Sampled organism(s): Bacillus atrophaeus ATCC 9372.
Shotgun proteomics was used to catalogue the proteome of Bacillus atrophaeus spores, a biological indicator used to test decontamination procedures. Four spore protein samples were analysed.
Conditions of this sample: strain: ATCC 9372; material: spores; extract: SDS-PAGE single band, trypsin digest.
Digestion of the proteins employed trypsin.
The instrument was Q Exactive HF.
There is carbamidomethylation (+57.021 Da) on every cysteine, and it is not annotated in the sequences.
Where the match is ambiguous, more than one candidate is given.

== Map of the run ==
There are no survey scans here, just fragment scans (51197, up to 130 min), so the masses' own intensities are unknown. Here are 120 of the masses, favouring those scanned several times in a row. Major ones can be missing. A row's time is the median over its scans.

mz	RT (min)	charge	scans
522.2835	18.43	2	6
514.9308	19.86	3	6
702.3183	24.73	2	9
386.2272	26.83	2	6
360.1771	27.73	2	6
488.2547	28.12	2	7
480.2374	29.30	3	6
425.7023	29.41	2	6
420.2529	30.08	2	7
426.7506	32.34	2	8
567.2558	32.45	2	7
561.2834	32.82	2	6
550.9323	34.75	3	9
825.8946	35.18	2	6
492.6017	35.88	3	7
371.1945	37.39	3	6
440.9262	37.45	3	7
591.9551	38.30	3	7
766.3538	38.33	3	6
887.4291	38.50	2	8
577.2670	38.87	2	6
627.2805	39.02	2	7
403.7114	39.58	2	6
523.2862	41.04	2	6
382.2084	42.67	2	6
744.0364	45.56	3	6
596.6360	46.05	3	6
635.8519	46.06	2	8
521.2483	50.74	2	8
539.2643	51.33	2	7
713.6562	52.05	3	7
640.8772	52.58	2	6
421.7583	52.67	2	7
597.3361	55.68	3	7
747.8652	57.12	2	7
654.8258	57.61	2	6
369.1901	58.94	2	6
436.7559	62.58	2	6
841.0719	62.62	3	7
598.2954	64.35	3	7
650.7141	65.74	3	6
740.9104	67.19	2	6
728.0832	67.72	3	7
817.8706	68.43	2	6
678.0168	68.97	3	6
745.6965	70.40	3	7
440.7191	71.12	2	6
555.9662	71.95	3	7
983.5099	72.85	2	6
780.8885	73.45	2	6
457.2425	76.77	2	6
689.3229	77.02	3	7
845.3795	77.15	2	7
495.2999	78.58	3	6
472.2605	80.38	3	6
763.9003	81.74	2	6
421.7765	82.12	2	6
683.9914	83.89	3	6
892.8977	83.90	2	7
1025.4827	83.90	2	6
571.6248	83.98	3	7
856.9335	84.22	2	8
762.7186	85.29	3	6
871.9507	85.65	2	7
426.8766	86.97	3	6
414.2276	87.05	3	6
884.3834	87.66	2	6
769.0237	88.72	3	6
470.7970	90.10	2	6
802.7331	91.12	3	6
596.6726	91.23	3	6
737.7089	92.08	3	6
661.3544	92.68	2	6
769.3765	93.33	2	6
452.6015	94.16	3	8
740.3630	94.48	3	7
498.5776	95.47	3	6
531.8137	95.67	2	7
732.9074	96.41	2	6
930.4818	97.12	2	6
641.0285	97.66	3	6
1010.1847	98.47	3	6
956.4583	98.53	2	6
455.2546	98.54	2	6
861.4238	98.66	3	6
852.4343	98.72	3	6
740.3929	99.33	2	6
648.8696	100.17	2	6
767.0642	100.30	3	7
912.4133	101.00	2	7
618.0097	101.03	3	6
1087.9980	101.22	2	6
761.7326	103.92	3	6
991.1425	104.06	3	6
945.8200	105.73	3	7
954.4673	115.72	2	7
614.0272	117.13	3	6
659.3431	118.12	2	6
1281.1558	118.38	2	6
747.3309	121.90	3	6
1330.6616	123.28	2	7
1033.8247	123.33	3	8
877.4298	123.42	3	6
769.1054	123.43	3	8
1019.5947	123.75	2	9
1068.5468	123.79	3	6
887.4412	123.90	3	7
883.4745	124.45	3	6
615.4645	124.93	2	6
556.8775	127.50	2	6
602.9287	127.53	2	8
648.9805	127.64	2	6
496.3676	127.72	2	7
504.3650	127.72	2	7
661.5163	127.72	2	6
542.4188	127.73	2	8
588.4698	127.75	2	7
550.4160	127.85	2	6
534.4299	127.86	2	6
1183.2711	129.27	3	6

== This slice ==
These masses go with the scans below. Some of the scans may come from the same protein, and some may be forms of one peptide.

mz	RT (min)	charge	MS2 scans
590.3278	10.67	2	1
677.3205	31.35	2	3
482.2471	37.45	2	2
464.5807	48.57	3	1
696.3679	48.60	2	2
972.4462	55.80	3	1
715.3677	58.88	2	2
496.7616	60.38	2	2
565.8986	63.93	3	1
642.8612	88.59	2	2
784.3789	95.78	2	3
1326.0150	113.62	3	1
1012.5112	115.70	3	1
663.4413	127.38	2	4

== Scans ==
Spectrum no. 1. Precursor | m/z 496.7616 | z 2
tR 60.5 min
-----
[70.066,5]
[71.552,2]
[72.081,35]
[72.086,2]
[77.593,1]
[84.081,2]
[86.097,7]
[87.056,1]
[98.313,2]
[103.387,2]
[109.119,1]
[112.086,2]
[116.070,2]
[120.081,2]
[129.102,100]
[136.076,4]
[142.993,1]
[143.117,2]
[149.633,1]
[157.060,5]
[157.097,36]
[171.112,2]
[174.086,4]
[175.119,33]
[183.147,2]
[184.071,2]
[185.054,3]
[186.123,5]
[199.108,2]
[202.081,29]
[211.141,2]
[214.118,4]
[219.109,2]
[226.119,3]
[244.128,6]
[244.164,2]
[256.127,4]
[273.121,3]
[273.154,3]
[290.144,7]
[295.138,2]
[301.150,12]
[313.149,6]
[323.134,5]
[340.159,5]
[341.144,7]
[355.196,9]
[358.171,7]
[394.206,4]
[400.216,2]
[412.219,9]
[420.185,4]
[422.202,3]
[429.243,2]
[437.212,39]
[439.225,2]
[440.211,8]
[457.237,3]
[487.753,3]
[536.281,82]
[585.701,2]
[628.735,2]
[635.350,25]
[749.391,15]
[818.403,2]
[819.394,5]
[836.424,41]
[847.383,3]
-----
Labelled peaks: 72.081 -> imm V | 87.056 -> imm N | 112.086 -> imm R-NH3 | 120.081 -> imm F | 129.102 -> a(2) | 157.097 -> b(2) | 174.086 -> internal SN-CO | 175.119 -> y(1) | 184.071 -> internal SN-H2O | 186.123 -> internal NV-CO | 202.081 -> internal SN | 214.118 -> internal NV | 226.119 -> b(3)-H2O | 244.128 -> b(3) | 273.121 -> y(2)-NH3 | 290.144 -> y(2) | 301.150 -> internal VSN | 340.159 -> b(4)-H2O | 341.144 -> b(4)-NH3 | 358.171 -> b(4) | 400.216 -> internal VSNV | 420.185 -> y(3)-NH3 | 429.243 -> a(5) | 437.212 -> y(3) | 439.225 -> b(5)-H2O | 440.211 -> b(5)-NH3 | 457.237 -> b(5) | 487.753 -> p-H2O^2 | 536.281 -> y(4) | 635.350 -> y(5) | 749.391 -> y(6) | 818.403 -> b(8) | 819.394 -> y(7)-NH3 | 836.424 -> y(7)
Candidates:
* GVSNVVFDR (99%)

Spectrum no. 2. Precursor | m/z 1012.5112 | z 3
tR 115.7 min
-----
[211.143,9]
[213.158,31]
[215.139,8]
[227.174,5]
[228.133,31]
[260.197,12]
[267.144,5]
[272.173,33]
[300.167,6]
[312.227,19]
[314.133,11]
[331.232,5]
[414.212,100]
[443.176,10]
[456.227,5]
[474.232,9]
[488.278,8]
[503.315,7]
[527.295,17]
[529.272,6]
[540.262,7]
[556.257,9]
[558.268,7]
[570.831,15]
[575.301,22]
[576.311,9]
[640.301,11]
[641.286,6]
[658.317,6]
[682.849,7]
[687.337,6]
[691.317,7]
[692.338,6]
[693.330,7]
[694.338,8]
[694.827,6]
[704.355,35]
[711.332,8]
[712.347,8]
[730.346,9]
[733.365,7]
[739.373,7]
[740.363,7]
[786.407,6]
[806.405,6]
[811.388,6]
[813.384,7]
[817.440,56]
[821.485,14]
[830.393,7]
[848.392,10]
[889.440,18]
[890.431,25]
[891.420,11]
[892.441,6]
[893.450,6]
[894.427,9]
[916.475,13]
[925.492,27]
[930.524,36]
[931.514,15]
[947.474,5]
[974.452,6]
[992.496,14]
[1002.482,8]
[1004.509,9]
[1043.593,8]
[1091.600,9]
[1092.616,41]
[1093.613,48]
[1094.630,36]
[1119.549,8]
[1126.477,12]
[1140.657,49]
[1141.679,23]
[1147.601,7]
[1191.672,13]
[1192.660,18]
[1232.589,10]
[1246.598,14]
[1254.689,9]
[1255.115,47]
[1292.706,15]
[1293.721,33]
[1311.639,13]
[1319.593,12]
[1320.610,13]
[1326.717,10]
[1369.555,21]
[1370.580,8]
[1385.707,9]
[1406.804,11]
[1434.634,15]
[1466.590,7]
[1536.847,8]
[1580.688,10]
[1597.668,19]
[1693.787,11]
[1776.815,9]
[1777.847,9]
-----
Labelled peaks: 228.133 -> b(2) | 260.197 -> y(2) | 414.212 -> b(3) | 474.232 -> internal PFTQ | 488.278 -> y(5) | 527.295 -> b(4) | 570.831 -> y(11)^2 | 687.337 -> y(7)-NH3 | 704.355 -> y(7) | 733.365 -> internal PFTQMK | 817.440 -> y(8) | 891.420 -> b(14)^2 | 930.524 -> y(9) | 1043.593 -> y(10) | 1140.657 -> y(11) | 1246.598 -> y(22)-NH3^2 | 1254.689 -> y(12) | 1255.115 -> y(22)^2 | 1311.639 -> y(23)^2
Candidates:
* NLWLPFTQMKDYDENPLIIESGNGIK (90%)

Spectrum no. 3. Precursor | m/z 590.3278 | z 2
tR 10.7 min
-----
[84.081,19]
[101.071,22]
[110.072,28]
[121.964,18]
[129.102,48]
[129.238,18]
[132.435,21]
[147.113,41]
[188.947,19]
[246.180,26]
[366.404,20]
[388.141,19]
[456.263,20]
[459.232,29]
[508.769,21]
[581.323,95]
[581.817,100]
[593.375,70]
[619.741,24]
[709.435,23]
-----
Labelled peaks: none made
Candidates: no reliable match

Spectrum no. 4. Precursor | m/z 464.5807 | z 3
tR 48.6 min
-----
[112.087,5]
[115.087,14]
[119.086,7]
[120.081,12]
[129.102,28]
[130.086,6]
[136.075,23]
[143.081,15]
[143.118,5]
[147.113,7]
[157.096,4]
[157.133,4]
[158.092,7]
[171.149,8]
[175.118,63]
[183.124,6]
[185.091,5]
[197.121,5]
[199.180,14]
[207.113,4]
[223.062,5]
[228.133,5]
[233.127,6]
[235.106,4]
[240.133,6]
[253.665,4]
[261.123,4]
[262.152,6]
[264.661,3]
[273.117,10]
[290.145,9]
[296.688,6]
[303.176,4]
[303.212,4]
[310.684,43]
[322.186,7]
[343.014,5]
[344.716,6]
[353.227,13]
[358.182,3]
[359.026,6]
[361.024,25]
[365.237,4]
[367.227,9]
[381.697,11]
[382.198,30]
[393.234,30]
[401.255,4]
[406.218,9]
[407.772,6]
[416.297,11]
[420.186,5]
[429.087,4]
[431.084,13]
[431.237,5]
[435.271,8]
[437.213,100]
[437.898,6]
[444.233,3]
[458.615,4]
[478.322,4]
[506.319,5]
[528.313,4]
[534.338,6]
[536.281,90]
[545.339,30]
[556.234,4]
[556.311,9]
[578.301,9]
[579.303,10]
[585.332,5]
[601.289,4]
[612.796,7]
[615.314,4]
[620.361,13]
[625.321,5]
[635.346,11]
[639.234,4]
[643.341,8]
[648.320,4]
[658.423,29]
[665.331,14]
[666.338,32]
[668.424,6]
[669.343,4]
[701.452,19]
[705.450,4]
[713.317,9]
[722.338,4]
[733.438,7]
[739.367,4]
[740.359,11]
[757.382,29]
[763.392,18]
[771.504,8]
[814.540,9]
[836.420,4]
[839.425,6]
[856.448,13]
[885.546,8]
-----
Relative to scan 1, the neutral mass is about 399.21 Da heavier. The peaks in common include that scan's y(1), y(2), y(3), y(4), y(5) and y(7). Shifted by that mass: that scan's b(2) to 556.311 (b(6) here), b(3) to 643.341 (b(7) here), b(4) to 757.382 (b(8) here), b(5) to 856.448 (b(9) here).
Labelled peaks: 112.087 -> imm R-NH3 | 115.087 -> a(2) | 120.081 -> imm F | 143.081 -> b(2) | 158.092 -> y(1)-NH3 | 175.118 -> y(1) | 273.117 -> y(2)-NH3 | 290.145 -> y(2) | 420.186 -> y(3)-NH3 | 437.213 -> y(3) | 528.313 -> a(6) | 536.281 -> y(4) | 556.311 -> b(6) | 635.346 -> y(5) | 643.341 -> b(7) | 739.367 -> b(8)-H2O | 740.359 -> b(8)-NH3 | 757.382 -> b(8) | 836.420 -> y(7) | 839.425 -> b(9)-NH3 | 856.448 -> b(9)
Candidates:
* AAEKGVSNVVFDR (99%)
Likely also present: YPSFQAGR [z=2] - 261.123 -> b(2) | 303.176 -> y(3) | 431.237 -> y(4) | 578.301 -> y(5) | 665.331 -> y(6)

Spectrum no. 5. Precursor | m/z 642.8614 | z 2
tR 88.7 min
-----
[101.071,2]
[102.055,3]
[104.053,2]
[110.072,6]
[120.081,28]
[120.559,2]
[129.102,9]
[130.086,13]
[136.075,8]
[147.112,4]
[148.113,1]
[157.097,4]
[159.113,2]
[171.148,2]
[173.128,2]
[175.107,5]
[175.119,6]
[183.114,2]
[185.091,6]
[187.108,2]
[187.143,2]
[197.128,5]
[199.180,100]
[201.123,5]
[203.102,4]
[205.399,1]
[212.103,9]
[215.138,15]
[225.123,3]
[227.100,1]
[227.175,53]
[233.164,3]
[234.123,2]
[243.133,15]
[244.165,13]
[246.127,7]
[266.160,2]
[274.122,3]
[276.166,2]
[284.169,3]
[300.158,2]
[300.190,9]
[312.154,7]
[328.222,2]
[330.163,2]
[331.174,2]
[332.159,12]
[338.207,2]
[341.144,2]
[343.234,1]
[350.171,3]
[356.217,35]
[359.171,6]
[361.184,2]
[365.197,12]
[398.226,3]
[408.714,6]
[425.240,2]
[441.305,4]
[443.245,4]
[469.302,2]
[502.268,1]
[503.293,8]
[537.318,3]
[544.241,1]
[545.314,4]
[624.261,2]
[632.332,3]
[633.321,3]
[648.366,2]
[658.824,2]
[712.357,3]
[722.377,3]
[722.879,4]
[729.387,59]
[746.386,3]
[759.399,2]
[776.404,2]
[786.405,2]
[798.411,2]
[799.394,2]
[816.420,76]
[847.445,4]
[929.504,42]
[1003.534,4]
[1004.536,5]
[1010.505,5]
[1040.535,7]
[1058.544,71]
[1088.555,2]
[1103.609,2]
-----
Labelled peaks: 102.055 -> imm E | 157.097 -> internal SP-CO | 173.128 -> internal IS-CO | 175.119 -> y(1) | 183.114 -> internal IS-H2O | 185.091 -> internal SP | 187.143 -> internal LT-CO | 197.128 -> internal LT-H2O | 199.180 -> a(2) | 201.123 -> internal IS | 215.138 -> internal LT | 225.123 -> internal IE-H2O | 227.100 -> internal PE | 227.175 -> b(2) | 243.133 -> internal IE | 276.166 -> y(2) | 312.154 -> internal EIS-H2O | 328.222 -> a(3) | 330.163 -> internal EIS | 338.207 -> b(3)-H2O | 341.144 -> internal PEN | 356.217 -> b(3) | 365.197 -> y(6)^2 | 408.714 -> y(7)^2 | 441.305 -> a(4) | 469.302 -> b(4) | 503.293 -> y(4) | 632.332 -> y(5) | 712.357 -> y(6)-NH3 | 729.387 -> y(6) | 798.411 -> y(7)-H2O | 799.394 -> y(7)-NH3 | 816.420 -> y(7) | 929.504 -> y(8) | 1040.535 -> y(9)-H2O | 1058.544 -> y(9)
Candidates:
* LIEISPENLTR (99%)

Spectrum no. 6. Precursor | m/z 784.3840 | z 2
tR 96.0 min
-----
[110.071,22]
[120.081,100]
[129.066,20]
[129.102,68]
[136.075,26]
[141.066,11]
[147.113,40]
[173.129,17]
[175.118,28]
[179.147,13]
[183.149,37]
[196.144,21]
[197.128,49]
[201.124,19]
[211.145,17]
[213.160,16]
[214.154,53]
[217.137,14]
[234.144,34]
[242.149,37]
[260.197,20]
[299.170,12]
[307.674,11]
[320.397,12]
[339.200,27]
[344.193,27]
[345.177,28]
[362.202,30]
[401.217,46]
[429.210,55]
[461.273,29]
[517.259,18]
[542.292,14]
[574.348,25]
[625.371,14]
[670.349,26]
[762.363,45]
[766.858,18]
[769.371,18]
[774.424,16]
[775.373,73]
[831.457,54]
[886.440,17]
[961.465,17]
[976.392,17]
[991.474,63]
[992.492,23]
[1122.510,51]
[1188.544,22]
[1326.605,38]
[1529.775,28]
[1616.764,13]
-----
Labelled peaks: 120.081 -> imm F | 129.066 -> internal GA | 129.102 -> y(1)-H2O | 147.113 -> y(1) | 213.160 -> internal LV | 214.154 -> a(2) | 234.144 -> y(2) | 242.149 -> b(2) | 299.170 -> b(3) | 344.193 -> y(3)-H2O | 345.177 -> y(3)-NH3 | 362.202 -> y(3) | 429.210 -> b(4)-NH3 | 461.273 -> y(4) | 574.348 -> y(5) | 774.424 -> y(7) | 775.373 -> p-H2O^2 | 831.457 -> y(8) | 976.392 -> b(9)-H2O | 991.474 -> y(9) | 1122.510 -> y(10) | 1188.544 -> b(11)-H2O | 1326.605 -> y(12)
Candidates:
* QLGFMCGAELVQSK (99%)

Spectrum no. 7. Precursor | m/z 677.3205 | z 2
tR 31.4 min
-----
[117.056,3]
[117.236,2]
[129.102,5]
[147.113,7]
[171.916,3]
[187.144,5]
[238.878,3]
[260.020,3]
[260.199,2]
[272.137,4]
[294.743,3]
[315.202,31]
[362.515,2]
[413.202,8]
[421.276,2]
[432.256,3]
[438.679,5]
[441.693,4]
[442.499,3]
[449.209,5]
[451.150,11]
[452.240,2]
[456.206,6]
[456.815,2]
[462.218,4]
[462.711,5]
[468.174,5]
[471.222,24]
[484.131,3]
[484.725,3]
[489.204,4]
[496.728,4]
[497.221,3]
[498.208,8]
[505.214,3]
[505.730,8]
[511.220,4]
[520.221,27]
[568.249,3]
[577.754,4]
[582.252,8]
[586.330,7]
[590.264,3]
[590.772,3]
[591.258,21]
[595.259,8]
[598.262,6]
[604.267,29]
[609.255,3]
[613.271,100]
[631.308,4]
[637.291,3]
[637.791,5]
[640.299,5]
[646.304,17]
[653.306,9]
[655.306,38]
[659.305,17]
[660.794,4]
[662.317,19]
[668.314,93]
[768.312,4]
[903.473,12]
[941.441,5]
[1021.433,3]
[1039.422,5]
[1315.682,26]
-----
Labelled peaks: none made
Candidates: no peptide assigned

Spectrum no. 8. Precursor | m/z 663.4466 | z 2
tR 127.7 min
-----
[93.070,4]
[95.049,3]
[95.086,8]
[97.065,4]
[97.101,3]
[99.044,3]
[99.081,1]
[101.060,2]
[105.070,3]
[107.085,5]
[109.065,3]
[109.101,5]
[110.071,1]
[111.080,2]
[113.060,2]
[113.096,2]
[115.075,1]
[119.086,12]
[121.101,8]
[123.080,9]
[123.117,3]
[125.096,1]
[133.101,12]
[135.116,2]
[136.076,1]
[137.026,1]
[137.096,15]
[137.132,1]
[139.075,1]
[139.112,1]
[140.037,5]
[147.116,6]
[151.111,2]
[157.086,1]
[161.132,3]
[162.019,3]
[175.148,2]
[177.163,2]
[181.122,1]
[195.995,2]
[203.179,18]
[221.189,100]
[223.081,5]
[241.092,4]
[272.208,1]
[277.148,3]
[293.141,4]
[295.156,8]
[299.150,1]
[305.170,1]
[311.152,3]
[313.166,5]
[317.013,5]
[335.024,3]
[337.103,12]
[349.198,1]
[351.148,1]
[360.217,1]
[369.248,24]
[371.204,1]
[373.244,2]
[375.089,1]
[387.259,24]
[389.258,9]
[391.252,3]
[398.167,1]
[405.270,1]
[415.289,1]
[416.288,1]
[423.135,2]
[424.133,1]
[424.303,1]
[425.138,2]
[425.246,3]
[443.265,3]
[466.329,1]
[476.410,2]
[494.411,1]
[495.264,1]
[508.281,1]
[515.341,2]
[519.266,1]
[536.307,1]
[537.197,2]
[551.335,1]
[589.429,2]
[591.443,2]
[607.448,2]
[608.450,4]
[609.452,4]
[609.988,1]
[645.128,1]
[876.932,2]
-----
Labelled peaks: none made
Candidates: no confident match

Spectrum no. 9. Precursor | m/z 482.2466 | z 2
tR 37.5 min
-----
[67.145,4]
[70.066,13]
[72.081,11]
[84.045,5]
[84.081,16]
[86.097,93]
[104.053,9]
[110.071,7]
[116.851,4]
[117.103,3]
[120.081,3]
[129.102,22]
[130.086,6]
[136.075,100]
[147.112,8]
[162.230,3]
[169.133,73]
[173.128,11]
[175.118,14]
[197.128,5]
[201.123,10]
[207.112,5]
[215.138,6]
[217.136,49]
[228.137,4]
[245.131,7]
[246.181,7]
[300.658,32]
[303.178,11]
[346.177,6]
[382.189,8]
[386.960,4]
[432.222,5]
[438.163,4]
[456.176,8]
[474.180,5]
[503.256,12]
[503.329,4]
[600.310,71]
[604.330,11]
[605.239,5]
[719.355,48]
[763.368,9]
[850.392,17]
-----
Labelled peaks: 70.066 -> imm P | 84.045 -> imm E-H2O | 86.097 -> imm L/I | 136.075 -> imm Y | 173.128 -> a(2) | 175.118 -> y(1) | 201.123 -> b(2) | 300.658 -> y(5)^2 | 303.178 -> y(2) | 346.177 -> b(3)-H2O | 382.189 -> y(6)^2 | 432.222 -> y(3) | 503.256 -> y(4) | 600.310 -> y(5) | 763.368 -> y(6) | 850.392 -> y(7)
Candidates:
* LSYPAEQR (99%)

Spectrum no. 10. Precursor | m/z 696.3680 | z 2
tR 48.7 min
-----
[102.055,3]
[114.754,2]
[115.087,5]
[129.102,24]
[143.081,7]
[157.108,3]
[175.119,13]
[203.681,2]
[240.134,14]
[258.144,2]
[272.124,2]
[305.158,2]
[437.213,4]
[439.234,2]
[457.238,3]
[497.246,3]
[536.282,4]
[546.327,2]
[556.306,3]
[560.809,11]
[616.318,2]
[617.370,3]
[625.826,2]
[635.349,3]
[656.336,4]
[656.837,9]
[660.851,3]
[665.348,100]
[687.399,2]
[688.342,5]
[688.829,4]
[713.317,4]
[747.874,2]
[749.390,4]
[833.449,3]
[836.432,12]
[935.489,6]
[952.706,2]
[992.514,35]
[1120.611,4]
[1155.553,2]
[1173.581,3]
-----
Same neutral mass as scan 4, at another charge and at about the same time. The peaks in common include that scan's b(2), b(6), y(1), y(3), y(4), y(5) and y(7).
Labelled peaks: 102.055 -> imm E | 115.087 -> a(2) | 143.081 -> b(2) | 157.108 -> y(1)-H2O | 175.119 -> y(1) | 272.124 -> b(3) | 437.213 -> y(3) | 439.234 -> b(5)-H2O | 457.238 -> b(5) | 536.282 -> y(4) | 556.306 -> b(6) | 560.809 -> y(10)^2 | 616.318 -> y(11)-H2O^2 | 635.349 -> y(5) | 660.851 -> y(12)^2 | 749.390 -> y(6) | 836.432 -> y(7) | 935.489 -> y(8) | 992.514 -> y(9) | 1120.611 -> y(10)
Candidates:
* AAEKGVSNVVFDR (99%)

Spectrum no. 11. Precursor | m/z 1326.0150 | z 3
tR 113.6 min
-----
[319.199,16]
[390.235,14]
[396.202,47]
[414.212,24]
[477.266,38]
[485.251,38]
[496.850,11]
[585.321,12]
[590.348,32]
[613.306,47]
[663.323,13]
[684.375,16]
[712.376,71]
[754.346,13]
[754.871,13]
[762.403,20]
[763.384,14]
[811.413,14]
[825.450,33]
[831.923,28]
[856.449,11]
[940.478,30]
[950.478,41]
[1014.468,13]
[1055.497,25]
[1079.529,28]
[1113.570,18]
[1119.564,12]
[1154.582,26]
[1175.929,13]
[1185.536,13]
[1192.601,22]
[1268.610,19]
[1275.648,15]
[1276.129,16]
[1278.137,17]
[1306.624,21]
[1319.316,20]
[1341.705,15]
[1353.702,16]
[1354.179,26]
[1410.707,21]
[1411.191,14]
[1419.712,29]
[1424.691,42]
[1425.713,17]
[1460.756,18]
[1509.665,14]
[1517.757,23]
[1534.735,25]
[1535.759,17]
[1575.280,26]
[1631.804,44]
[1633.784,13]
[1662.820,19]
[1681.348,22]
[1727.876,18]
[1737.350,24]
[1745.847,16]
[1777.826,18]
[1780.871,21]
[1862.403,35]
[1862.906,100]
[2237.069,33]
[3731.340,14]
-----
Labelled peaks: 319.199 -> y(3) | 390.235 -> y(4) | 396.202 -> b(3)-H2O | 414.212 -> b(3) | 477.266 -> y(5) | 485.251 -> b(4) | 590.348 -> y(6) | 613.306 -> b(5) | 663.323 -> b(12)^2 | 684.375 -> a(6) | 712.376 -> b(6) | 754.871 -> b(14)-NH3^2 | 762.403 -> y(8) | 763.384 -> b(14)^2 | 811.413 -> b(15)-NH3^2 | 825.450 -> b(7) | 831.923 -> y(16)^2 | 940.478 -> b(8) | 950.478 -> y(10) | 1055.497 -> b(9) | 1079.529 -> y(11) | 1154.582 -> b(10) | 1192.601 -> y(12) | 1268.610 -> b(11) | 1275.648 -> y(25)^2 | 1278.137 -> b(24)^2 | 1306.624 -> y(13) | 1319.316 -> p-H2O^3 | 1353.702 -> y(27)^2 | 1410.707 -> y(28)^2 | 1419.712 -> y(14) | 1424.691 -> b(13) | 1517.757 -> y(30)^2 | 1534.735 -> y(15) | 1575.280 -> y(31)^2 | 1631.804 -> y(32)^2 | 1662.820 -> y(16) | 1681.348 -> y(33)^2 | 1780.871 -> y(35)^2 | 1862.403 -> y(36)^2 | 1862.906 -> y(36)^2 iso1 | 2237.069 -> y(22)
Candidates:
* HIYAQVIDDVNGVTLVSASTLDKDLNIESTGDISAATK at M+2 (99%)

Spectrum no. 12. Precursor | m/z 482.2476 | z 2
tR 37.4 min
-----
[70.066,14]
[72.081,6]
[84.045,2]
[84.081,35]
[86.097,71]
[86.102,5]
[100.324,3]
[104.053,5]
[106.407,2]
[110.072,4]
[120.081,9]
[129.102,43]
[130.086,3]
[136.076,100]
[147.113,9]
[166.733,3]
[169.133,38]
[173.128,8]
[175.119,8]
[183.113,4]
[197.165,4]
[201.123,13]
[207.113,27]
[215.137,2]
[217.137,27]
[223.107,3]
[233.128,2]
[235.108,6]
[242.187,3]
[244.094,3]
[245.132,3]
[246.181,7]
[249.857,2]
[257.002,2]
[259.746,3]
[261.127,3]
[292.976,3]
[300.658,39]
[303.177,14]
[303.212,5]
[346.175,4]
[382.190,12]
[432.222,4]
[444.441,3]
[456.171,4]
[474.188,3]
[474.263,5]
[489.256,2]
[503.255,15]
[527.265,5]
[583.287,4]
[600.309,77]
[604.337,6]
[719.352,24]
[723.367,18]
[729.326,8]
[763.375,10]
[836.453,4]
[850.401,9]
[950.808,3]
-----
The same precursor as scan 9 and at about the same time. The peaks in common include scan 9's y(2), y(3), y(4), y(5), y(5)^2, y(6), y(6)^2 and y(7).
Labelled peaks: 70.066 -> imm P | 84.045 -> imm E-H2O | 86.097 -> imm L/I | 136.076 -> imm Y | 173.128 -> a(2) | 175.119 -> y(1) | 183.113 -> b(2)-H2O | 201.123 -> b(2) | 300.658 -> y(5)^2 | 303.177 -> y(2) | 346.175 -> b(3)-H2O | 382.190 -> y(6)^2 | 432.222 -> y(3) | 503.255 -> y(4) | 583.287 -> y(5)-NH3 | 600.309 -> y(5) | 763.375 -> y(6) | 850.401 -> y(7)
Candidates:
* LSYPAEQR (99%)

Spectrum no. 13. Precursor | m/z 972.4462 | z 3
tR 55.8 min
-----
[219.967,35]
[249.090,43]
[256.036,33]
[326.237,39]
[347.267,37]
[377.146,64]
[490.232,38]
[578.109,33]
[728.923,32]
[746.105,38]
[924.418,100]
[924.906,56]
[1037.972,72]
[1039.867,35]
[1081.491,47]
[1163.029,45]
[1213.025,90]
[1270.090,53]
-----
Labelled peaks: none made
Candidates: unassigned

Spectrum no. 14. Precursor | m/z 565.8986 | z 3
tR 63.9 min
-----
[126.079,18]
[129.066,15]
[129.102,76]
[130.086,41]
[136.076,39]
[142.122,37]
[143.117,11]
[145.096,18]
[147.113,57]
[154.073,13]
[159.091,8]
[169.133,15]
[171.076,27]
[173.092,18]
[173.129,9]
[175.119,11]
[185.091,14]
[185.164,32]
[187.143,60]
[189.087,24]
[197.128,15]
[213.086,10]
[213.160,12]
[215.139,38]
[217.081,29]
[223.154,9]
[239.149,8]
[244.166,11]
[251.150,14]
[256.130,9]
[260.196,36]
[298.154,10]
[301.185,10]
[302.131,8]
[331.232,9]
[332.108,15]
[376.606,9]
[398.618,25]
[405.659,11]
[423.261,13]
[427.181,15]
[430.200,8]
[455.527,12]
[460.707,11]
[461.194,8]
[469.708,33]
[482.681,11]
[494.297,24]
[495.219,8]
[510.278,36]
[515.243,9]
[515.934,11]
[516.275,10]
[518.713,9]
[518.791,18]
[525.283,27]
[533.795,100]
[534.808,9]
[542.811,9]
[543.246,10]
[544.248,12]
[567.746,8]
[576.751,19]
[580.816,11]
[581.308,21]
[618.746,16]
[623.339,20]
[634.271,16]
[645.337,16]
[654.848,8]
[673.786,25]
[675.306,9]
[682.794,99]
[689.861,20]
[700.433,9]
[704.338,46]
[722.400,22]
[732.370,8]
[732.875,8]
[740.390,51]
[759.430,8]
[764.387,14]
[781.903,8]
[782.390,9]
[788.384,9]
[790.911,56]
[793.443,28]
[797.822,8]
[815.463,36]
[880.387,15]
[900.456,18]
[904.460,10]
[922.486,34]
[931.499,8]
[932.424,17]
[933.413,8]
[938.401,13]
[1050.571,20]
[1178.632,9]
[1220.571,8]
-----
Labelled peaks: none made
Candidates: none found
Some peaks fit a peptide that may have been co-isolated: ITTAEQKEAVEAYIK [z=3] - 147.113 -> y(1) | 215.139 -> b(2) | 260.196 -> y(2) | 423.261 -> y(3) | 494.297 -> y(4) | 623.339 -> y(5) | 793.443 -> y(7) | 922.486 -> y(8)

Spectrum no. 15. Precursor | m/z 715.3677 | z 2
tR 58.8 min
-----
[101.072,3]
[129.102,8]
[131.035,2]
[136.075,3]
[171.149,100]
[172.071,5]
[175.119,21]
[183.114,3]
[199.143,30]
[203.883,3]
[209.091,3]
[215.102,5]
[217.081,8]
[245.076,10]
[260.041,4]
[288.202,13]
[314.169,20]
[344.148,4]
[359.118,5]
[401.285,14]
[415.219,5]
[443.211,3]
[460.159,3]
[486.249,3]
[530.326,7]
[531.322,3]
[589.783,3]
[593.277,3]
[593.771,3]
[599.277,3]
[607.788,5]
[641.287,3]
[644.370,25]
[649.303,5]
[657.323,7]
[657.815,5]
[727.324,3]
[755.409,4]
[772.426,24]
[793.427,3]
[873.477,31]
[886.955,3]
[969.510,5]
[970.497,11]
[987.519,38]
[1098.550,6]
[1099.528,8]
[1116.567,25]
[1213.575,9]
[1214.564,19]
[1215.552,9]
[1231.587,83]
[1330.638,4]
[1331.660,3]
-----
Labelled peaks: 101.072 -> imm Q | 171.149 -> a(2) | 175.119 -> y(1) | 199.143 -> b(2) | 215.102 -> internal VD | 217.081 -> internal DE-CO | 245.076 -> internal DE | 288.202 -> y(2) | 314.169 -> b(3) | 359.118 -> internal DEN | 401.285 -> y(3) | 415.219 -> a(4) | 443.211 -> b(4) | 530.326 -> y(4) | 607.788 -> y(10)-NH3^2 | 644.370 -> y(5) | 657.323 -> y(11)-NH3^2 | 755.409 -> y(6)-NH3 | 772.426 -> y(6) | 873.477 -> y(7) | 969.510 -> y(8)-H2O | 970.497 -> y(8)-NH3 | 987.519 -> y(8) | 1098.550 -> y(9)-H2O | 1099.528 -> y(9)-NH3 | 1116.567 -> y(9) | 1213.575 -> y(10)-H2O | 1214.564 -> y(10)-NH3 | 1231.587 -> y(10) | 1330.638 -> y(11)
Candidates:
* VVDENTQNELLR (99%)

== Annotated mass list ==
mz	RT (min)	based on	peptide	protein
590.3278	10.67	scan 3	unknown	-
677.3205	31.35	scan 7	unknown	-
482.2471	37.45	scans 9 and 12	LSYPAEQR	bioA
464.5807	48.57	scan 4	AAEKGVSNVVFDR	rplR
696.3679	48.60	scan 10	AAEKGVSNVVFDR	rplR
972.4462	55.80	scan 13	unknown	-
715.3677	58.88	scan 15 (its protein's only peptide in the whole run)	VVDENTQNELLR	YceE (A0ABN3ZM83) (rests on one peptide)
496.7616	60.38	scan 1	GVSNVVFDR	rplR
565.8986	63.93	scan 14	unknown	-
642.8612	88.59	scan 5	LIEISPENLTR	bioA
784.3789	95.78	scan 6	QLGFMCGAELVQSK	bioA
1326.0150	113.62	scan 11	HIYAQVIDDVNGVTLVSASTLDKDLNIESTGDISAATK at M+2	rplR
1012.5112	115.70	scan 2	NLWLPFTQMKDYDENPLIIESGNGIK	bioA
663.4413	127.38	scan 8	unknown	-

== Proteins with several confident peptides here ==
- Scans 1, 4, 10 and 11: 3 peptides of Large ribosomal subunit protein uL18 (rplR, A0ABM7DLF8). These scans cover residues 39-76 and 85-97 of its 120 residues.
- Scans 2, 5, 6, 9 and 12: 4 peptides of Adenosylmethionine-8-amino-7-oxononanoate aminotransferase (bioA, A0ABM5M0F2). These scans cover residues 11-36, 95-105, 368-381 and 385-392 of its 447 residues.